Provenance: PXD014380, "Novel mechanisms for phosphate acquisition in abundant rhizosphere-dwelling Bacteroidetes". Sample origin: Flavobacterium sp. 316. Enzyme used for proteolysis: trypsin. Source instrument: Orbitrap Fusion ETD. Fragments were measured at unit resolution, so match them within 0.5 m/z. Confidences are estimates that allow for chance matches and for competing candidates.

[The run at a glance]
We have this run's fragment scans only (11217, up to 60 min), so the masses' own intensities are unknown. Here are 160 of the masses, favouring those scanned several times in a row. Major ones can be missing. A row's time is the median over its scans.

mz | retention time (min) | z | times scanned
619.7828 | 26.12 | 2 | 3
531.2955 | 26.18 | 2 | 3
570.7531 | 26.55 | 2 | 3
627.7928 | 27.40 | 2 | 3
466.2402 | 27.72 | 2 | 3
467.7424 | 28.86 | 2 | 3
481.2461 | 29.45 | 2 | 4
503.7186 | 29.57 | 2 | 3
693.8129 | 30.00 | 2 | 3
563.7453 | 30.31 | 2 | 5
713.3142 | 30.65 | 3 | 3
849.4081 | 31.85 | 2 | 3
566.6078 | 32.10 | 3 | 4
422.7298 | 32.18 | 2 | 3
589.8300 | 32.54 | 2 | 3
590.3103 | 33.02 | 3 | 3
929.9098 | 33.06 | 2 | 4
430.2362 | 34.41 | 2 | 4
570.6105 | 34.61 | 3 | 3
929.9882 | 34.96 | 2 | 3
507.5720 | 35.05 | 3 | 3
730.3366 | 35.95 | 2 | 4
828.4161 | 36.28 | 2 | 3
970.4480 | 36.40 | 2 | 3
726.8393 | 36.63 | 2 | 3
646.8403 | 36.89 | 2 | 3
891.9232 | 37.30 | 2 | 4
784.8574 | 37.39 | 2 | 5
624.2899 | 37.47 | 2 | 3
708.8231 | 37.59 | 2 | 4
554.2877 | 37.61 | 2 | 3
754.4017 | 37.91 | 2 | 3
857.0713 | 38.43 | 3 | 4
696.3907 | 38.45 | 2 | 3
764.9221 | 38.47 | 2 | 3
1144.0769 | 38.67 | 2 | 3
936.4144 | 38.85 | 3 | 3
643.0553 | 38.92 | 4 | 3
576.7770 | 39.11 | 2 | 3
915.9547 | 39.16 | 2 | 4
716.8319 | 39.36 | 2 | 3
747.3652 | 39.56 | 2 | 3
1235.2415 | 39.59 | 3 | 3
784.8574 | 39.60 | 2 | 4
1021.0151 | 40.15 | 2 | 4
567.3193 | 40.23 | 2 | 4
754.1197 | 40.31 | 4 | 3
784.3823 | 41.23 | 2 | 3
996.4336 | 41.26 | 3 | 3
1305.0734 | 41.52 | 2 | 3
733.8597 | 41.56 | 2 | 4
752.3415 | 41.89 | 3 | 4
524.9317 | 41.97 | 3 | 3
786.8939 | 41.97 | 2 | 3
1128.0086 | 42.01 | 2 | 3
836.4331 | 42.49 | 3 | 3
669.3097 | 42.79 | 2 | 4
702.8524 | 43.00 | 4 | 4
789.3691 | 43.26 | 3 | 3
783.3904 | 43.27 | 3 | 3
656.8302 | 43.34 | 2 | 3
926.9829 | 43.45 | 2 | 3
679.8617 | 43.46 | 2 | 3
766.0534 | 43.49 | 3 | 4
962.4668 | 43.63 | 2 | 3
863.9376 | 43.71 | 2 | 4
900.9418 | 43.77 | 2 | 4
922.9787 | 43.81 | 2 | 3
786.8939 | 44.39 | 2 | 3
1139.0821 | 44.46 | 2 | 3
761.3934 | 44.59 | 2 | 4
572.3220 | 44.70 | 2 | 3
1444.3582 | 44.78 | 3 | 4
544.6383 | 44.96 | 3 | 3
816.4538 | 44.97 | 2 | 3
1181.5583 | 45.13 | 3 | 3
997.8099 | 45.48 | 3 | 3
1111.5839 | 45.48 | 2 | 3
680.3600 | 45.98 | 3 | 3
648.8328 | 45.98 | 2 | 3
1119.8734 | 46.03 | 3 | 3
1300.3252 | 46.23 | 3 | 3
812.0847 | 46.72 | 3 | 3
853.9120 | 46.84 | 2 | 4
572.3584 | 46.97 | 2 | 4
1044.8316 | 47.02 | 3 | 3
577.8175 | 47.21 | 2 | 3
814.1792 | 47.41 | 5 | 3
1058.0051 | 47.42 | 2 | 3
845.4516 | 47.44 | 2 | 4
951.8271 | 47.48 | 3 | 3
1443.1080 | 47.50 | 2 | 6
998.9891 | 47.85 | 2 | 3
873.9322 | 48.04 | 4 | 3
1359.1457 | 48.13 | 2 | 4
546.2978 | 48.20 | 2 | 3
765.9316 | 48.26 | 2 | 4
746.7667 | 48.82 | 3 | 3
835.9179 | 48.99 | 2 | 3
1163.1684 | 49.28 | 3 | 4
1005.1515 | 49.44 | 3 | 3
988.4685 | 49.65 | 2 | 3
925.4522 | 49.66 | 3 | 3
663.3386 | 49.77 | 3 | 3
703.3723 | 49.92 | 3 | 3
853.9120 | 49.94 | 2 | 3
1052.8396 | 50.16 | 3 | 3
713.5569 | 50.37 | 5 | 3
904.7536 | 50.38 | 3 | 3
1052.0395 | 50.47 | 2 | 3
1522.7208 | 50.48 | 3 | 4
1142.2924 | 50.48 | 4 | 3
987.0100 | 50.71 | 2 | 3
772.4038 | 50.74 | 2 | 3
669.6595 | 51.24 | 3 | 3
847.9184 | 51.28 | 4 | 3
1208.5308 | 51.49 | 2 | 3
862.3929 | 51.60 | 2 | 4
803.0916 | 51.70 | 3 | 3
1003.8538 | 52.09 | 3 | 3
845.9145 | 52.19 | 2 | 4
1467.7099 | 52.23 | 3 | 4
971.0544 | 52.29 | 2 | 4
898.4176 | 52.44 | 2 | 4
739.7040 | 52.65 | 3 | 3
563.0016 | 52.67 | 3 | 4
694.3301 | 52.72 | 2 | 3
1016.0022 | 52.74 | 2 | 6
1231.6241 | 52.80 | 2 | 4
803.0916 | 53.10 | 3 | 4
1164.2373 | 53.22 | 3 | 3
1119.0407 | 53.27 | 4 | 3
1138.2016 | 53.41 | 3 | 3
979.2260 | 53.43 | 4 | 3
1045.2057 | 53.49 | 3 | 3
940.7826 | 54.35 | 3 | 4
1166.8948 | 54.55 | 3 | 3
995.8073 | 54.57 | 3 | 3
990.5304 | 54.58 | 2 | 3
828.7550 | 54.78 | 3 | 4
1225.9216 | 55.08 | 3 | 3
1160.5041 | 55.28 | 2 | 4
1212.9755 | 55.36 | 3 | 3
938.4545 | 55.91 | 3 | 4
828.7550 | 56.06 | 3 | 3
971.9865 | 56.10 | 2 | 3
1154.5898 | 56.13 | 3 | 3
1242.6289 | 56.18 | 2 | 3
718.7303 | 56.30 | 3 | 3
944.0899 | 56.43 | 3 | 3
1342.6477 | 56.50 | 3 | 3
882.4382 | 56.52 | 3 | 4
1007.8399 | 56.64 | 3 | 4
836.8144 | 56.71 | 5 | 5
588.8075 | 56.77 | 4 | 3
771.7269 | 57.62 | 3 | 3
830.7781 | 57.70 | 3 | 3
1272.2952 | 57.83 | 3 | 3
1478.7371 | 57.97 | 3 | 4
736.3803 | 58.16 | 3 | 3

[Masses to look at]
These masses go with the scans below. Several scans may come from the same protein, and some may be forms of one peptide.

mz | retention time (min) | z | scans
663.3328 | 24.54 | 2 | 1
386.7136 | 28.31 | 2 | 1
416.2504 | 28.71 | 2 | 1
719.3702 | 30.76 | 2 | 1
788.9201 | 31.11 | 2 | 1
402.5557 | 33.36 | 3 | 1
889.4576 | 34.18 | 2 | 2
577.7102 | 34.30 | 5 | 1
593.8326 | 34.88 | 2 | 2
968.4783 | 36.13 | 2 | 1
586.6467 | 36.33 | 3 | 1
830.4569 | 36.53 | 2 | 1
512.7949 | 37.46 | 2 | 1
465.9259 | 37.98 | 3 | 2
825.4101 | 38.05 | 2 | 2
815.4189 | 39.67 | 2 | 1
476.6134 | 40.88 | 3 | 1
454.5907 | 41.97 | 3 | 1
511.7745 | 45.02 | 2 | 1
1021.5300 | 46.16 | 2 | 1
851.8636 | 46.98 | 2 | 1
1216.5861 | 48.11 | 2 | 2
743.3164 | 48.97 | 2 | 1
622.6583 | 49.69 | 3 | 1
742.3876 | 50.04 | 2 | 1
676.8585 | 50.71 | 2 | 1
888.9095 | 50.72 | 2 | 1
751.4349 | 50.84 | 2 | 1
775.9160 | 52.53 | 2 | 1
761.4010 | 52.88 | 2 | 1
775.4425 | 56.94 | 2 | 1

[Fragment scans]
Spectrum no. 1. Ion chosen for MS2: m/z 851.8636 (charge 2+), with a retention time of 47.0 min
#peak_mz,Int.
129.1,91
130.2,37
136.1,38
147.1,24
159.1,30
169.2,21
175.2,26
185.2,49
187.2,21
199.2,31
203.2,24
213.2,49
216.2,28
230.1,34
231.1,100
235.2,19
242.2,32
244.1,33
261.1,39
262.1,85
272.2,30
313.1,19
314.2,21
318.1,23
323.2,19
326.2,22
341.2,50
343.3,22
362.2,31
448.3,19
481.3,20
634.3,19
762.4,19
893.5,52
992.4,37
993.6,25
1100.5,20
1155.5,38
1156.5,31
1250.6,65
Candidate: TEMWYVM[Oxidation]QADADAR
ID confidence: almost certain, 99%
Assigned peaks:
ion	m/z
b2	231.1
y8	893.5
b2-H2O	213.2
imm. Y	136.1
y10	1155.5
y9	992.4
b3	362.2
imm. W	159.1
y1	175.2
y9 M+1	993.6
a2	203.2
y3-H2O	343.3

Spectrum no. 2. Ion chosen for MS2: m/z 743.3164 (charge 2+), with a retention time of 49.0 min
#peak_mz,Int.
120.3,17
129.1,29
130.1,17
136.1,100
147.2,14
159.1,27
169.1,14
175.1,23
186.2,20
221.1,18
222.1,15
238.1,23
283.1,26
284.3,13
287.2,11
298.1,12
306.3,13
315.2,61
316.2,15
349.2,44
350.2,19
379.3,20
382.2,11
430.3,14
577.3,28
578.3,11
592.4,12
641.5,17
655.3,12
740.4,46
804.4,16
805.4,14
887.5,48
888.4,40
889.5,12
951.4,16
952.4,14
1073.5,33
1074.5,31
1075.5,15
Candidate: YGQWFYFDGM[Oxidation]R
ID confidence: almost certain, 99%
Assigned peaks:
ion	m/z
b3	349.2
imm. W	159.1
y1	175.1
y3	379.3
b2	221.1
y7	951.4
y6	804.4

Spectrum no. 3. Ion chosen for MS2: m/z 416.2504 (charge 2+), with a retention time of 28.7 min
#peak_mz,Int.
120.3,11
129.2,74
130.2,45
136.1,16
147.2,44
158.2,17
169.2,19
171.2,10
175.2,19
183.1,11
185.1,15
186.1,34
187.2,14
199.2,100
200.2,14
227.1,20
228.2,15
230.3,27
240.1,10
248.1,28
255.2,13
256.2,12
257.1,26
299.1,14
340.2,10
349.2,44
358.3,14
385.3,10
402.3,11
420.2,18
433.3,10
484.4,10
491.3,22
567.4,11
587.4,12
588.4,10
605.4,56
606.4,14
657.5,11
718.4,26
Candidate: ILNAATTK
ID confidence: almost certain, 99%
Assigned peaks:
ion	m/z
a2	199.2
y1-H2O	129.2
y6	605.4
y3	349.2
y1	147.2
y2	248.1
y7	718.4
y5	491.3
b2	227.1
y4	420.2
y6 M+1	606.4
y4-H2O	402.3

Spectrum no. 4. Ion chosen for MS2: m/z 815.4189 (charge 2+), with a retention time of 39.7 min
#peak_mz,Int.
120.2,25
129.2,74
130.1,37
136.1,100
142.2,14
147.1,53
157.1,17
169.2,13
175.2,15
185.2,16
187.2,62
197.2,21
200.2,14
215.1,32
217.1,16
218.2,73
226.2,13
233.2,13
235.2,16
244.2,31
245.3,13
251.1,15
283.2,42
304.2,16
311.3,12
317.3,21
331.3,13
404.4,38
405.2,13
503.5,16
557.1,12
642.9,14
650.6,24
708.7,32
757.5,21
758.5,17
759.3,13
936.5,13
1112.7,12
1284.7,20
Candidate: LTMGDGNKYFVSVAK
ID confidence: almost certain, 99%
Assigned peaks:
ion	m/z
imm. Y	136.1
y1-H2O	129.2
y2	218.2
a2	187.2
y1	147.1
y4	404.4
b2	215.1
y13++	708.7
imm. F	120.2
y6	650.6
b2-H2O	197.2
y3	317.3
y12	1284.7
y5	503.5
y12++	642.9
y2-H2O	200.2
y4 M+1	405.2
y10	1112.7
y10++	557.1

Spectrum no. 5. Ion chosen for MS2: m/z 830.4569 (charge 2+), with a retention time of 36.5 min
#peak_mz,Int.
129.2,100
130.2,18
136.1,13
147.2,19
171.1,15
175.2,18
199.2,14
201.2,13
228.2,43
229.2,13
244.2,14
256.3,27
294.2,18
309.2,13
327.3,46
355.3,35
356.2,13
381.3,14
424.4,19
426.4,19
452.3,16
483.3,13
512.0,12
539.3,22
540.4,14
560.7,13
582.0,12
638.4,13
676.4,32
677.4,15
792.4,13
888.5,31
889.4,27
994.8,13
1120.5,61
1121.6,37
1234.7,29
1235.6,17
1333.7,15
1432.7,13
Candidate: VKVVNPEQQVSASFK
ID confidence: almost certain, 99%
Assigned peaks:
ion	m/z
y1-H2O	129.2
y10	1120.5
b3	327.3
b2	228.2
y11	1234.7
y5	539.3
y1	147.2
b4	426.4
y2	294.2
y11 M+1	1235.6
y4	452.3
y12	1333.7
b5	540.4
y3	381.3
y13	1432.7
b3-H2O	309.2
y6	638.4

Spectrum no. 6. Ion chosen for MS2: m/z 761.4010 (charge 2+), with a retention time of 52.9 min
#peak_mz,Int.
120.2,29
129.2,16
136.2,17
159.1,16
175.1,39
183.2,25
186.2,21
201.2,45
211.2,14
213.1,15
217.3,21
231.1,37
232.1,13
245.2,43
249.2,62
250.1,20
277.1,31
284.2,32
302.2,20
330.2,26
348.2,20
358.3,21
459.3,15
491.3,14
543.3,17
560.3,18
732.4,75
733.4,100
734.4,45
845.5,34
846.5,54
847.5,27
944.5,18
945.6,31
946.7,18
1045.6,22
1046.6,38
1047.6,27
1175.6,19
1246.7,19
Candidate: not identified

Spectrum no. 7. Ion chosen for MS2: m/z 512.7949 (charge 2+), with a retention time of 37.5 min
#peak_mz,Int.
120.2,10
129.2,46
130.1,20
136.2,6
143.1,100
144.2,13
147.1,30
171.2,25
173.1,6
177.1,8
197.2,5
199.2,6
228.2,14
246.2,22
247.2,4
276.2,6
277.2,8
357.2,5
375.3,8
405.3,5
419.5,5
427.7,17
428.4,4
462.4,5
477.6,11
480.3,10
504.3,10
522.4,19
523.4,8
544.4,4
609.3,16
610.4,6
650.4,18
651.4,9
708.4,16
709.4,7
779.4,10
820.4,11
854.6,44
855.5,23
Candidate: AVGFKFEVK
ID confidence: almost certain, 99%
Assigned peaks:
ion	m/z
a2	143.1
y1-H2O	129.2
y7	854.6
y1	147.1
b2	171.2
y7 M+1	855.5
y2	246.2
y4	522.4
y5 or b6	650.4
y7++	427.7
b3	228.2
y8++	477.6
imm. F	120.2
b7	779.4
y3 or b4	375.3
y4 M+1	523.4

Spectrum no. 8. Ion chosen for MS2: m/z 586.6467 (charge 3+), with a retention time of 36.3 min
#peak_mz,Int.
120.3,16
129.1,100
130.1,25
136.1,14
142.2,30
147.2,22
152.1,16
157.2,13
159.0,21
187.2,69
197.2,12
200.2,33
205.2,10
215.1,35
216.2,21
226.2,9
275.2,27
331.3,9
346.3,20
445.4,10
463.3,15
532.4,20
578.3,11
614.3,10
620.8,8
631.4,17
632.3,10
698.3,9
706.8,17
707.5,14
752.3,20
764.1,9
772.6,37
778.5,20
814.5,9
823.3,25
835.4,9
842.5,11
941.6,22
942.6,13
Against scan 4, this peptide measures about 128.10 Da heavier. Shared peaks include scan 4's b2 and y1. Shifted by that mass: scan 4's y2 to 346.3 (y3 here), y3 to 445.4 (y4 here), y4 to 532.4 (y5 here), y5 to 631.4 (y6 here), y6 to 778.5 (y7 here).
Candidate: LTMGDGNKYFVSVAKK
ID confidence: almost certain, 99%
Assigned peaks:
ion	m/z
y1-H2O	129.1
a2	187.2
y14++	772.6
b2	215.1
y2	275.2
y15++	823.3
y1	147.2
y8	941.6
y3	346.3
y5	532.4
y7	778.5
b13++ or y13++	706.8
y6	631.4
imm. Y	136.1
y8 M+1	942.6
b2-H2O	197.2
y4	445.4
y11++	620.8

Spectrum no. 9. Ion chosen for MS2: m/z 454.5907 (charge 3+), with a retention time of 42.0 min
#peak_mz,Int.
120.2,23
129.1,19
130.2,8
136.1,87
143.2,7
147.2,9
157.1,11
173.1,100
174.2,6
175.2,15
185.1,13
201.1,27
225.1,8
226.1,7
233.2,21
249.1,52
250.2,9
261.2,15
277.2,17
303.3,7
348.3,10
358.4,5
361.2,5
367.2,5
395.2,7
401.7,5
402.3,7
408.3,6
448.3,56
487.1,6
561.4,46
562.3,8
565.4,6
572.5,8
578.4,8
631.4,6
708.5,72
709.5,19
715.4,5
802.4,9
Candidate: LYLAVSHGIFNK
ID confidence: almost certain, 99%
Assigned peaks:
ion	m/z
imm. Y	136.1
a2	249.1
y5-NH3	561.4
imm. F	120.2
y1-H2O	129.1
b2	277.2
y2	261.2
y1	147.2
y7	802.4
y5	578.4
y5-NH3 M+1	562.3
y9++	487.1
y3	408.3
y7++	401.7
y6++	358.4
y6	715.4

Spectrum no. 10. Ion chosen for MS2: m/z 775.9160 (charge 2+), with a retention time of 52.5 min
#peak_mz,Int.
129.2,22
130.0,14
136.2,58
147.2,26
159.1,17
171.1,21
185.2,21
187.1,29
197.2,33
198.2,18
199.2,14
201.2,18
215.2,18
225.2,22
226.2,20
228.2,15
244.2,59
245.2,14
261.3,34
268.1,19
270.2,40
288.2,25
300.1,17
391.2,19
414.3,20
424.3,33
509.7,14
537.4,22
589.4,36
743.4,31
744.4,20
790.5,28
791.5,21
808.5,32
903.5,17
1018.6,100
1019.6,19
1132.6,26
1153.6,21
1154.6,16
Candidate: TSVMNPLGTILYGGK
ID confidence: almost certain, 99%
Assigned peaks:
ion	m/z
y10	1018.6
y3-NH3	244.2
imm. Y	136.2
b3-H2O	270.2
y3	261.3
y4	424.3
y8	808.5
b7	743.4
y2-NH3	187.1
y8-H2O	790.5
y1	147.2
y11	1132.6
b3	288.2
y1-H2O	129.2
y5	537.4
b2-H2O	171.1
y10 M+1	1019.6
a4	391.2
y9-H2O	903.5

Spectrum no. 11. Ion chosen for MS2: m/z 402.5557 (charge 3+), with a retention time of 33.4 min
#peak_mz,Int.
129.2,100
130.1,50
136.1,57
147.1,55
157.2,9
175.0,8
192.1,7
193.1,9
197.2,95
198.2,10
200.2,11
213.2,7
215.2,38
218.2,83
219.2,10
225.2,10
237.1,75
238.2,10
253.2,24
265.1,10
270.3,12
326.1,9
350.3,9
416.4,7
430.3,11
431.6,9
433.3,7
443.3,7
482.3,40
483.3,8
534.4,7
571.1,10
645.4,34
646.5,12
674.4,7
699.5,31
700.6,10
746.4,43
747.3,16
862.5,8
Candidate: EITYLRPDAK
ID confidence: almost certain, 99%
Assigned peaks:
ion	m/z
y1-H2O	129.2
y2	218.2
imm. Y	136.1
y1	147.1
y8++	482.3
a2	215.2
y6	699.5
y2-H2O	200.2
y4	430.3
b2-H2O	225.2
y6 M+1	700.6
b3-H2O	326.1
y6++	350.3
y7++	431.6
y7	862.5

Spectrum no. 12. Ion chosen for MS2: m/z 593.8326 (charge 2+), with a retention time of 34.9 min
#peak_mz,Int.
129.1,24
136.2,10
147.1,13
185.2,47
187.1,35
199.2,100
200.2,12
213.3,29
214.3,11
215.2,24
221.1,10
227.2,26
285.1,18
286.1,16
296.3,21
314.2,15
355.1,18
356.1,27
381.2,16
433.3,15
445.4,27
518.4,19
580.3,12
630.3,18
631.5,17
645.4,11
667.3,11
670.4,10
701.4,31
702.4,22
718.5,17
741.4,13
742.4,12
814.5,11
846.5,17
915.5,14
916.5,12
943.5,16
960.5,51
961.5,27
Candidate: LINGASLHSFK
ID confidence: almost certain, 99%
Assigned peaks:
ion	m/z
a2	199.2
y9	960.5
y6-NH3	701.4
y9 M+1	961.5
b2	227.2
y1-H2O	129.1
y4	518.4
y8	846.5
y5	631.5
y6	718.5
y3 or b4-NH3	381.2
y1	147.1

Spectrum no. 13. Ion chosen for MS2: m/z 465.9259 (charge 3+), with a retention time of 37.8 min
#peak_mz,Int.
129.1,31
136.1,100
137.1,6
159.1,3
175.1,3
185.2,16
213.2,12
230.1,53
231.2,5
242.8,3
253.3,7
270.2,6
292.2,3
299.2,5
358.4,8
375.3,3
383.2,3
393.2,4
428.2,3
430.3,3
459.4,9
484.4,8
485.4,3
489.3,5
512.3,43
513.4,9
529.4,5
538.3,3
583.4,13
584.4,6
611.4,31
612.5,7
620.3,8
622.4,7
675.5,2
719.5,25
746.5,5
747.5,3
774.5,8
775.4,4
Candidate: LRLEVYYTKPN
ID confidence: almost certain, 99%
Assigned peaks:
ion	m/z
imm. Y	136.1
y2	230.1
b4	512.3
b5	611.4
b4 M+1	513.4
y4	459.4
b6	774.5
y3	358.4
a4	484.4
y5	622.4
b2-NH3	253.3
b5 M+1	612.5
b2	270.2
b6 M+1	775.4
y6++	393.2

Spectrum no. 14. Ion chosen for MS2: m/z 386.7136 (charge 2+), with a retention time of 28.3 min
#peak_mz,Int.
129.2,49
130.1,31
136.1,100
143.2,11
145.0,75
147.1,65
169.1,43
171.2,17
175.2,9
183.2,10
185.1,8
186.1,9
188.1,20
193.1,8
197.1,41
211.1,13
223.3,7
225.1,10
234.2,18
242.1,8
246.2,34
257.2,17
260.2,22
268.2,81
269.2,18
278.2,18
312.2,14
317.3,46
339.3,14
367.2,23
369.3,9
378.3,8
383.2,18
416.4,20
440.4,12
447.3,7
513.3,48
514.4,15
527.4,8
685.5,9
Candidate: SGDPVAVK
ID confidence: almost certain, 99%
Assigned peaks:
ion	m/z
b2	145.0
y1	147.1
y1-H2O	129.2
y5	513.3
y3	317.3
y2	246.2
b3	260.2
y4	416.4
y5++	257.2
y5 M+1	514.4
y7	685.5
b6	527.4
b3-H2O	242.1

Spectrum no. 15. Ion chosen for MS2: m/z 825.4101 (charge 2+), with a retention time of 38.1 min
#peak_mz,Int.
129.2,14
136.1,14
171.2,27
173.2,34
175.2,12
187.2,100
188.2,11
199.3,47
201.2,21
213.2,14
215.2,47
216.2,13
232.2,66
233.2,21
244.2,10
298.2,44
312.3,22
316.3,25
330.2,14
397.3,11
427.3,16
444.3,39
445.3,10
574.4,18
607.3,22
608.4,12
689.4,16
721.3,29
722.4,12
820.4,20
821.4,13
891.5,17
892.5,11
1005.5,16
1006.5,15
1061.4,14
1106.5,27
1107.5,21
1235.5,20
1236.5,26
Candidate: TITVETNAVNYPDGR
ID confidence: almost certain, 99%
Assigned peaks:
ion	m/z
a2	187.2
y2	232.2
b2	215.2
b3-H2O	298.2
y4	444.3
y6	721.3
y10	1106.5
b3	316.3
y5	607.3
y10 M+1	1107.5
y7	820.4
y11	1235.5
y8	891.5
y9	1005.5
y4-NH3	427.3
y3-NH3	330.2
imm. Y	136.1
y7 M+1	821.4
y6 M+1	722.4
y1	175.2
y8 M+1	892.5
b4-H2O	397.3
y4 M+1	445.3

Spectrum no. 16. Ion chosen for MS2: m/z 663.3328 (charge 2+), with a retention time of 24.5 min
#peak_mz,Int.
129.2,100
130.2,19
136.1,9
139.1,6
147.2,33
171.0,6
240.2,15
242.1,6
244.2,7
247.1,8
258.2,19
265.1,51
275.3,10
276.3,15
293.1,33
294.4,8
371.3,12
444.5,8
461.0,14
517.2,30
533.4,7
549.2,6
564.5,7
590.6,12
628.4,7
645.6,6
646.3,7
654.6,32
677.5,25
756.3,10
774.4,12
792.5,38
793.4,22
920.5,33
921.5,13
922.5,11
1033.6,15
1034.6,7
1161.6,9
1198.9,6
Candidate: EYLKDGSEKEK
ID confidence: almost certain, 99%
Assigned peaks:
ion	m/z
y1-H2O	129.2
a2	265.1
y7	792.5
y1	147.2
y8	920.5
b2	293.1
prec-H2O++	654.6
b4-NH3 or y9++	517.2
y6	677.5
y2-H2O	258.2
y9	1033.6
y2	276.3
y8++	461.0
y8 M+1	921.5
y7-H2O	774.4
b8	922.5
imm. Y	136.1
b10-H2O	1161.6
y9 M+1	1034.6
y4	533.4

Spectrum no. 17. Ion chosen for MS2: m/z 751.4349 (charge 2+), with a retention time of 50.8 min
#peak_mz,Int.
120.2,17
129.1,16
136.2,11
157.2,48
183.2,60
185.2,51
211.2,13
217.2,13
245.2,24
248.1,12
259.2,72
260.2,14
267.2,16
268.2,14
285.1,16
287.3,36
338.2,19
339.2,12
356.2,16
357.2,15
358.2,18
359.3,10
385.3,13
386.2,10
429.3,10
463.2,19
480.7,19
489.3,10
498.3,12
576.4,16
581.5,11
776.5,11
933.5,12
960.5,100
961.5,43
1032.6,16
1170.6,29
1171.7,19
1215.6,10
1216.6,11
Candidate: AIFPIPSTVLTTNK
ID confidence: almost certain, 99%
Assigned peaks:
ion	m/z
y9	960.5
b2	185.2
a2	157.2
y9 M+1	961.5
y11	1170.6
y9++	480.7
y11 M+1	1171.7
y4	463.2
imm. F	120.2
y5	576.4
y1-H2O	129.1
y7	776.5
b4	429.3

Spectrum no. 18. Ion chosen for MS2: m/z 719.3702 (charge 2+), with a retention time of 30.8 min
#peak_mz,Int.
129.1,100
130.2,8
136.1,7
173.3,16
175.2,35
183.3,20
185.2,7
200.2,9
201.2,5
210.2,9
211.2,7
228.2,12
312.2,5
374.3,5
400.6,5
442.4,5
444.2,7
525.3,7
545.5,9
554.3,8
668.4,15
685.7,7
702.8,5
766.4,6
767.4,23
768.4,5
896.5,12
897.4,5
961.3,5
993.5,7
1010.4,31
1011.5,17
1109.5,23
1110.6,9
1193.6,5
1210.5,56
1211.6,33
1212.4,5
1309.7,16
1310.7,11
Candidate: no reliable match

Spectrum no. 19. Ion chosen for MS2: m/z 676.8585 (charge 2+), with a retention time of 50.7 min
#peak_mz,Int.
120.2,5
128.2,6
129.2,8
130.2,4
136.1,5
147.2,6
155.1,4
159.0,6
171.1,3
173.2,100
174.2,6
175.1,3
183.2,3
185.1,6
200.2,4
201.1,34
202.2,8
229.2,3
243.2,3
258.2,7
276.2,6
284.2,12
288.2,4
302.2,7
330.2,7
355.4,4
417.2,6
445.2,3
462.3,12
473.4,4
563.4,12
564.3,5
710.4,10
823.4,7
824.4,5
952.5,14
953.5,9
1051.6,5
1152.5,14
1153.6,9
Candidate: TVTVELFTWEK
ID confidence: almost certain, 99%
Assigned peaks:
ion	m/z
a2	173.2
b2	201.1
y9	1152.5
y7	952.5
b3-H2O	284.2
y3	462.3
y4	563.4
y5	710.4
y9 M+1	1153.6
y7 M+1	953.5
y1-H2O	129.2
y6	823.4
b3	302.2
y2-H2O	258.2
y1	147.2
imm. W	159.0
y2	276.2
imm. F	120.2
y8	1051.6
y4 M+1	564.3
y6 M+1	824.4
y3-NH3	445.2
b2-H2O	183.2

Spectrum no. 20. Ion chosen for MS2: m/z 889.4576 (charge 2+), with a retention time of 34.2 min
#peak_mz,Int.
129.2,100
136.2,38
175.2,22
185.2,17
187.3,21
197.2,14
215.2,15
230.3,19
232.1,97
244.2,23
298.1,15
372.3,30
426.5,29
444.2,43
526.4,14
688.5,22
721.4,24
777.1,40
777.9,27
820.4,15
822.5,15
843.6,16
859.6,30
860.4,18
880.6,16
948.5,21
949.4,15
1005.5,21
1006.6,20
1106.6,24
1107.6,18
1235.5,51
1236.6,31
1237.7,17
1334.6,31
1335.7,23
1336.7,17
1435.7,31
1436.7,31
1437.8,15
Compared with scan 15, this peptide measures about 128.09 Da heavier. Recurring here: scan 15's y1, y2, y4, y6, y7, y9, y10 and y11.
Candidate: KTITVETNAVNYPDGR
ID confidence: almost certain, 99%
Assigned peaks:
ion	m/z
y2	232.1
y11	1235.5
y4	444.2
imm. Y	136.2
y13	1435.7
y12	1334.6
y11 M+1	1236.6
y13 M+1	1436.7
y10	1106.6
y6	721.4
y12 M+1	1335.7
y1	175.2
y9	1005.5
b2	230.3
y10 M+1	1107.6
prec-H2O++	880.6
y7	820.4
y2-NH3	215.2
b5-NH3	526.4

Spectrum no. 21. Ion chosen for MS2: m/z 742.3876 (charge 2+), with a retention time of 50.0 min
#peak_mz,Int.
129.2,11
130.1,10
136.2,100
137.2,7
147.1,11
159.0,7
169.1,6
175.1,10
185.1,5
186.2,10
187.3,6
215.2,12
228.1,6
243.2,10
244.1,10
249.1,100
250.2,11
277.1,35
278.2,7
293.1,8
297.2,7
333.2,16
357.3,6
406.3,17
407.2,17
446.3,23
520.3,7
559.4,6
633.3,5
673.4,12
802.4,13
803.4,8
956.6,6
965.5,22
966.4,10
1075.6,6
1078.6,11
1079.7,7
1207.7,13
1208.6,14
Candidate: YIELYENILGEK
ID confidence: more likely than not, 65%
Runners-up: YIELYENIIGEK [less likely, 30%]
The sequence fits with Ile and with Leu.
Assigned peaks for the leading candidate:
ion	m/z
a2	249.1
b2	277.1
y4	446.3
y8	965.5
b3	406.3
y3	333.2
b10	1208.6
y10	1207.7
y7	802.4
y6	673.4
y9	1078.6
y1-H2O	129.2
y1	147.1
y8 M+1	966.4
y7 M+1	803.4
y9 M+1	1079.7
y5	559.4

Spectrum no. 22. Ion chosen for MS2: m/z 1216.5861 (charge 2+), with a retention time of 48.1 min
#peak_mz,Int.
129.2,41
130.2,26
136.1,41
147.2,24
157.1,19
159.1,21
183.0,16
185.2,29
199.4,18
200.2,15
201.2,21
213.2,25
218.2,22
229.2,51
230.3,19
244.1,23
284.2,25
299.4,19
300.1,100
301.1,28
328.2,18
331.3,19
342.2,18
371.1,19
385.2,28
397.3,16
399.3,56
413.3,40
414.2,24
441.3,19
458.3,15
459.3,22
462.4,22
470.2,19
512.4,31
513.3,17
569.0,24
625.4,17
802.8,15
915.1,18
Candidate: IDAIVISTQHDDFDEEAAMLAK
ID confidence: highly likely, 90%
Assigned peaks:
ion	m/z
b3	300.1
b2	229.2
y1-H2O	129.2
b4	413.3
b5	512.4
a4	385.2
y1	147.2
y4	462.4
y2	218.2
a2 or y2-NH3	201.2
y3	331.3
b16++	915.1
b6	625.4

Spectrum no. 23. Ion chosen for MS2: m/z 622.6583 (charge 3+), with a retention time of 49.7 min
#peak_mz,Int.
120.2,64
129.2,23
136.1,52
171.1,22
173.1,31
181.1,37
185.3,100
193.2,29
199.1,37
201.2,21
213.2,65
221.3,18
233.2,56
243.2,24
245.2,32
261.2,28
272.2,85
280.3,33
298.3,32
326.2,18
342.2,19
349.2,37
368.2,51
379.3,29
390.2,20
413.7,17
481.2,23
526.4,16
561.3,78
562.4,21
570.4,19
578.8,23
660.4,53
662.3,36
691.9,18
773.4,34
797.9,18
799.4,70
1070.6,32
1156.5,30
Candidate: DGVIVLIDEIHTPDSSR
ID confidence: almost certain, 99%
Assigned peaks:
ion	m/z
b3	272.2
y5	561.3
y7	799.4
y3	349.2
y6	662.3
y2-NH3	245.2
b2	173.1
y10	1156.5
b4++	193.2
y10++	578.8
y5 M+1	562.4
y9-H2O+++ or y9-NH3+++	342.2
y14++	797.9
y12++	691.9

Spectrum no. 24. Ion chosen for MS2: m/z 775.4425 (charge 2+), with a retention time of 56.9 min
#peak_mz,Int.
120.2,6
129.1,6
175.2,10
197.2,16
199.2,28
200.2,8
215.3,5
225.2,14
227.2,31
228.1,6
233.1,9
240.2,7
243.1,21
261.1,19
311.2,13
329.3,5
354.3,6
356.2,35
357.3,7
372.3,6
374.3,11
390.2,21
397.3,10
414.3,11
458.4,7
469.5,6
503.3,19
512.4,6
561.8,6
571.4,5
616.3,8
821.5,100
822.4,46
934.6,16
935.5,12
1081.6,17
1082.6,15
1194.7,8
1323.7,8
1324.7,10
Candidate: no peptide assigned

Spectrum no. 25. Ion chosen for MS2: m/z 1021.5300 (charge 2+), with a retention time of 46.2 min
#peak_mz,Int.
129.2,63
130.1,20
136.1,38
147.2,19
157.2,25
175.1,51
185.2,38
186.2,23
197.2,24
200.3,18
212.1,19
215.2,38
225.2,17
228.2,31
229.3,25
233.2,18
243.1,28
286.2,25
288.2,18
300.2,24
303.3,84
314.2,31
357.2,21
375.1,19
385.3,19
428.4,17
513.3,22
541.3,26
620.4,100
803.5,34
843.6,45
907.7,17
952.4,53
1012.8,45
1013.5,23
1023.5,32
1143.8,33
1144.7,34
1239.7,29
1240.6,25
Candidate: KVEAIFDMRPYFIEQR
ID confidence: almost certain, 99%
Assigned peaks:
ion	m/z
y9++	620.4
y2	303.3
y7	952.4
y1	175.1
prec-H2O++	1012.8
y13++	843.6
imm. Y	136.1
b7	803.5
b2	228.2
y9	1239.7
b5	541.3
y2-NH3	286.2
y9 M+1	1240.6
y1-H2O	157.2
a5	513.3
b3	357.2
a2	200.3
b4	428.4

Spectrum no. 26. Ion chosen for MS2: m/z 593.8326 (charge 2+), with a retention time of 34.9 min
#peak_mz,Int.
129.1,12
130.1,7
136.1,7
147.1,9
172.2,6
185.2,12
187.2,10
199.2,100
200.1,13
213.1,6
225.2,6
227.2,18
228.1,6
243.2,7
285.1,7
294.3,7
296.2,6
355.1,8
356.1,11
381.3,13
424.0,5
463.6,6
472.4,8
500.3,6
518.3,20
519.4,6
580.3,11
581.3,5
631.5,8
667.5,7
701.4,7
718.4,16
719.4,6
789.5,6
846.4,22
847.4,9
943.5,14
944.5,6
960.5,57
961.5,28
Same precursor as scan 12 and at about the same time. Shared peaks include scan 12's b2, y1, y4, y5, y6, y8 and y9.
Candidate: LINGASLHSFK
ID confidence: almost certain, 99%
Assigned peaks:
ion	m/z
a2	199.2
y9	960.5
y9 M+1	961.5
y8	846.4
y4	518.3
b2	227.2
y6	718.4
y9-NH3	943.5
y3 or b4-NH3	381.3
y1-H2O	129.1
y8 M+1	847.4
y1	147.1
y5	631.5
y6-NH3	701.4
y2	294.3
y4 M+1	519.4
y6 M+1	719.4
y4-H2O	500.3
y9-NH3 M+1	944.5
y8++	424.0

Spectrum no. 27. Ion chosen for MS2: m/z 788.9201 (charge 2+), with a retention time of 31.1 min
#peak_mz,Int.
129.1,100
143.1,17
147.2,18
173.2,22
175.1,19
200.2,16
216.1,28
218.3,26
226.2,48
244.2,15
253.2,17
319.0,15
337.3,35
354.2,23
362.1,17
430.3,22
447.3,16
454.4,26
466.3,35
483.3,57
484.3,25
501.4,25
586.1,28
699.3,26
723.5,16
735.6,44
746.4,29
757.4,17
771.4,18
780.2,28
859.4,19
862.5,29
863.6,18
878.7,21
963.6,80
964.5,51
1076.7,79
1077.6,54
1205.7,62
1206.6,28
Against scan 11, the neutral mass is about 371.18 Da heavier. The peaks in common include scan 11's y1, y2, y4 and y7.
Candidate: ENKEITYLRPDAK
ID confidence: almost certain, 99%
Assigned peaks:
ion	m/z
y1-H2O	129.1
y8	963.6
y9	1076.7
y10	1205.7
b4-H2O	483.3
y9 M+1	1077.6
y8 M+1	964.5
b2-H2O	226.2
y7	862.5
a2	216.1
prec-H2O++	780.2
y10 M+1	1206.6
y2	218.3
b4	501.4
b3-H2O	354.2
y4	430.3
y1	147.2
y7 M+1	863.6
y2-H2O	200.2
b2	244.2

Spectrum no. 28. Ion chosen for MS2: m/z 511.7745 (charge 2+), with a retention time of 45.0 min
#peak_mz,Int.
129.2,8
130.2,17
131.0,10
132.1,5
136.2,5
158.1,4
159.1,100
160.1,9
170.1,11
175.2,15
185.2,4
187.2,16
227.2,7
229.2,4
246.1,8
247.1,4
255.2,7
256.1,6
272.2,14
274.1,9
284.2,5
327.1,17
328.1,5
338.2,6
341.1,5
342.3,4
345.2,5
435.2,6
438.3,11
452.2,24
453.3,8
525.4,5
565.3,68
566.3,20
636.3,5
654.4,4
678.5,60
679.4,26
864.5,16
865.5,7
Candidate: ASWLLNYR
ID confidence: almost certain, 99%
Assigned peaks:
ion	m/z
y4	565.3
y5	678.5
y5 M+1	679.4
y3	452.2
y4 M+1	566.3
b3-H2O	327.1
y6	864.5
y1	175.2
y3 M+1	453.3
y6 M+1	865.5
y3-NH3	435.2
y2	338.2
imm. Y	136.2
b3	345.2
y1-NH3	158.1

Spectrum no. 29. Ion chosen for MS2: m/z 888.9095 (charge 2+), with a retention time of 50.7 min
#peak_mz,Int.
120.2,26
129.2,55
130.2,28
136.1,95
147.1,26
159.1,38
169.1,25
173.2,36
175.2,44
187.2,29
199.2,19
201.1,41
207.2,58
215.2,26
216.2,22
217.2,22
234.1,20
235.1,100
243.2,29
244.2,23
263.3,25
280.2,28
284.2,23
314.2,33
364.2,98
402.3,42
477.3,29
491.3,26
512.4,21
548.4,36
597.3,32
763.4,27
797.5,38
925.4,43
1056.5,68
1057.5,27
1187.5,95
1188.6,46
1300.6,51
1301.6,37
Candidate: YAEILMMQAEC[Carbamidomethyl]YVR
ID confidence: almost certain, 99%
Assigned peaks:
ion	m/z
b2	235.1
b3	364.2
y9	1187.5
y8	1056.5
a2	207.2
y10	1300.6
y9 M+1	1188.6
y1	175.2
y7	925.4
y6	797.5
y10 M+1	1301.6
y4	597.3
b4	477.3
y8 M+1	1057.5

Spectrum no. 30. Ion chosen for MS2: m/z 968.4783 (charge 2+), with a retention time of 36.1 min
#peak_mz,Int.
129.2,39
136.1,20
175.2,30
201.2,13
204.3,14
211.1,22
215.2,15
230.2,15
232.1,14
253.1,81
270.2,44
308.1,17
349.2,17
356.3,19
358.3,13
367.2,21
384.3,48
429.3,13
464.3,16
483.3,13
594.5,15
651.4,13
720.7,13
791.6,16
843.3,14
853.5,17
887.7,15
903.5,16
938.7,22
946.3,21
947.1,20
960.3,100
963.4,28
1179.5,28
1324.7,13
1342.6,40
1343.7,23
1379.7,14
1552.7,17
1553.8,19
Candidate: LRNPIYSETAAYGHMGR
ID confidence: almost certain, 99%
Assigned peaks:
ion	m/z
b2-NH3	253.1
b3	384.3
b2	270.2
y12	1342.6
y1	175.2
y9	963.4
y11	1179.5
y12 M+1	1343.7
b3-NH3	367.2
imm. Y	136.1
y14 M+1	1553.8
a3	356.3
y14	1552.7
b4-NH3	464.3
y7	791.6
y2-NH3	215.2
b5	594.5
b12	1379.7
y2	232.1
y12-H2O	1324.7
y4-NH3	483.3

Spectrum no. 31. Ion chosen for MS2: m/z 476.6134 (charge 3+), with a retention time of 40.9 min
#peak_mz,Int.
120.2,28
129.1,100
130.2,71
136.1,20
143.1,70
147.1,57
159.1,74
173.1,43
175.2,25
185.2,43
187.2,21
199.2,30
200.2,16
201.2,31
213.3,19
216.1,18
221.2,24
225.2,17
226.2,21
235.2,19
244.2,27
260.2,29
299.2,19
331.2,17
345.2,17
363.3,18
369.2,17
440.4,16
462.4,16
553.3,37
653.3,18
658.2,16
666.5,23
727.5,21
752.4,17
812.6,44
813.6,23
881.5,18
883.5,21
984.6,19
Candidate: LSGWTAPKDVILK
ID confidence: almost certain, 98%
Assigned peaks:
ion	m/z
y1-H2O	129.1
imm. W	159.1
y1	147.1
y7	812.6
a2	173.1
b2	201.2
y2	260.2
y7 M+1	813.6
y3++	187.2
y8	883.5
y9	984.6
y12++	658.2

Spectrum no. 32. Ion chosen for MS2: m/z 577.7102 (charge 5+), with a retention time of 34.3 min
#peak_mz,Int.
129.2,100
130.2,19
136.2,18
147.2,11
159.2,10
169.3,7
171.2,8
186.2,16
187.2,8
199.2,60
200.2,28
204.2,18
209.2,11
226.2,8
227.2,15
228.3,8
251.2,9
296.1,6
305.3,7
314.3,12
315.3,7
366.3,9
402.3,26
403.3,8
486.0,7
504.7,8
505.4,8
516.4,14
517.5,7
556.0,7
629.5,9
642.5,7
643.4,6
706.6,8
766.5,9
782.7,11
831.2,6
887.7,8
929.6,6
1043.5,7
Candidate: IIAKNPEHAHLFNDKINYHINPTGK
ID confidence: almost certain, 99%
Assigned peaks:
ion	m/z
y1-H2O	129.2
a2	199.2
y4	402.3
imm. Y	136.2
y2	204.2
y2-H2O	186.2
b2	227.2
y5	516.4
b2-H2O	209.2
y1	147.2
y20+++	782.7
y7 or b7	766.5
y6	629.5
y15++	887.7
y13+++	505.4
y4 M+1	403.3
y3	305.3
y9	1043.5
y8	929.6
y14++	831.2

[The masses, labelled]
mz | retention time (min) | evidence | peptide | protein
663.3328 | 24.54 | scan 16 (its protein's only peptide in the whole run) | EYLKDGSEKEK | Glycoamylase-like domain-containing protein (A0ABY0LFY4) (rests on one peptide)
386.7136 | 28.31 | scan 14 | SGDPVAVK | Cytochrome c (A0AAC9CYG3)
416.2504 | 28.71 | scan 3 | ILNAATTK | DUF4270 domain-containing protein (A0AAC9CZ60)
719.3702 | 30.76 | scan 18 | unknown | -
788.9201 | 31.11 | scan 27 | ENKEITYLRPDAK | metK
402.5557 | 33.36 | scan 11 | EITYLRPDAK | metK
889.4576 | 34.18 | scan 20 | KTITVETNAVNYPDGR | DUF1573 domain containing protein (A0A444VY44)
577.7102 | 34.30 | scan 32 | IIAKNPEHAHLFNDKINYHINPTGK | metK
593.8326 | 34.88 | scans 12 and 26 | LINGASLHSFK | Phage-related baseplate assembly protein (A0AAC9GID8)
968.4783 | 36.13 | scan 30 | LRNPIYSETAAYGHMGR | metK
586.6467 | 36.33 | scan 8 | LTMGDGNKYFVSVAKK | Uncharacterized protein (A0A444W4F6)
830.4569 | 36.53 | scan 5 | VKVVNPEQQVSASFK | DUF3127 domain containing protein (A0A444VU80)
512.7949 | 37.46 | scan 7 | AVGFKFEVK | Uncharacterized protein (A0A444W4F6)
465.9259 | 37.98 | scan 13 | LRLEVYYTKPN | a variant or close relative of DUF4270 domain-containing protein (A0AAC9CZ60)
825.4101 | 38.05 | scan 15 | TITVETNAVNYPDGR | DUF1573 domain containing protein (A0A444VY44)
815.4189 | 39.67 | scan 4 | LTMGDGNKYFVSVAK | Uncharacterized protein (A0A444W4F6)
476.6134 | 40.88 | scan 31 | LSGWTAPKDVILK | Aconitate hydratase A (A0A444W0W2)
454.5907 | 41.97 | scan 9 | LYLAVSHGIFNK | Ribose-phosphate pyrophosphokinase (A0A444W0T2)
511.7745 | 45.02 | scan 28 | ASWLLNYR | Asparagine synthetase B (A0AAC9D321)
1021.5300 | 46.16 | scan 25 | KVEAIFDMRPYFIEQR | metK
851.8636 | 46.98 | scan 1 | TEMWYVM[Oxidation]QADADAR | Phosphohexomutase (A0A444VSL6)
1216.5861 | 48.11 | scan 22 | IDAIVISTQHDDFDEEAAMLAK | metK
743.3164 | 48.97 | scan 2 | YGQWFYFDGM[Oxidation]R | Phage-related baseplate assembly protein (A0AAC9GID8)
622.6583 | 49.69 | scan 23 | DGVIVLIDEIHTPDSSR | purC
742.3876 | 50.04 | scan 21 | YIELYENILGEK (I or L uncertain) | purC
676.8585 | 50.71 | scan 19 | TVTVELFTWEK | metK
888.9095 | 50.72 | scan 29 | YAEILMMQAEC[Carbamidomethyl]YVR | RagB/SusD domain-containing protein (A0A444VXE5)
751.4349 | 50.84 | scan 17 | AIFPIPSTVLTTNK | RagB/SusD domain-containing protein (A0A444VXE5)
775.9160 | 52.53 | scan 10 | TSVMNPLGTILYGGK | DUF4270 domain-containing protein (A0AAC9CZ60)
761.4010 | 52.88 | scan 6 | unknown | -
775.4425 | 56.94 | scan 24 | unknown | -

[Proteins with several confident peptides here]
- Scans 2, 12 and 26: 2 peptides of Phage-related baseplate assembly protein (BB050_00934, A0AAC9GID8, Flavobacterium anhuiense). These scans cover residues 173-183 and 196-206 of its 602 residues.
- Scans 3, 10 and 13: 3 peptides of DUF4270 domain-containing protein (BB050_01756, A0AAC9CZ60, Flavobacterium anhuiense) or of its close relatives.
- Scans 4, 7 and 8: 3 peptides of Uncharacterized protein (NU08_0039, A0A444W4F6, Flavobacterium anhuiense). These scans cover residues 56-64 and 159-174 of its 174 residues.
- Scans 11, 19, 22, 25, 27, 30 and 32: 7 peptides of S-adenosylmethionine synthase (metK, A0A444W366, Flavobacterium anhuiense). These scans cover residues 154-166, 182-203, 216-240, 341-356, 359-375 and 393-403 of its 416 residues.
- Scans 15 and 20: 2 peptides of DUF1573 domain containing protein (NU08_2508, A0A444VY44, Flavobacterium anhuiense). These scans cover residues 101-116 of its 126 residues.
- Scans 17 and 29: 2 peptides of RagB/SusD domain-containing protein (NU08_2811, A0A444VXE5, Flavobacterium anhuiense). These scans cover residues 397-410 and 480-493 of its 503 residues.
- Scans 21 and 23: 2 peptides of Phosphoribosylaminoimidazole-succinocarboxamide synthase (purC, A0AAC9D4J6, Flavobacterium anhuiense). These scans cover residues 209-225 and 282-293 of its 317 residues.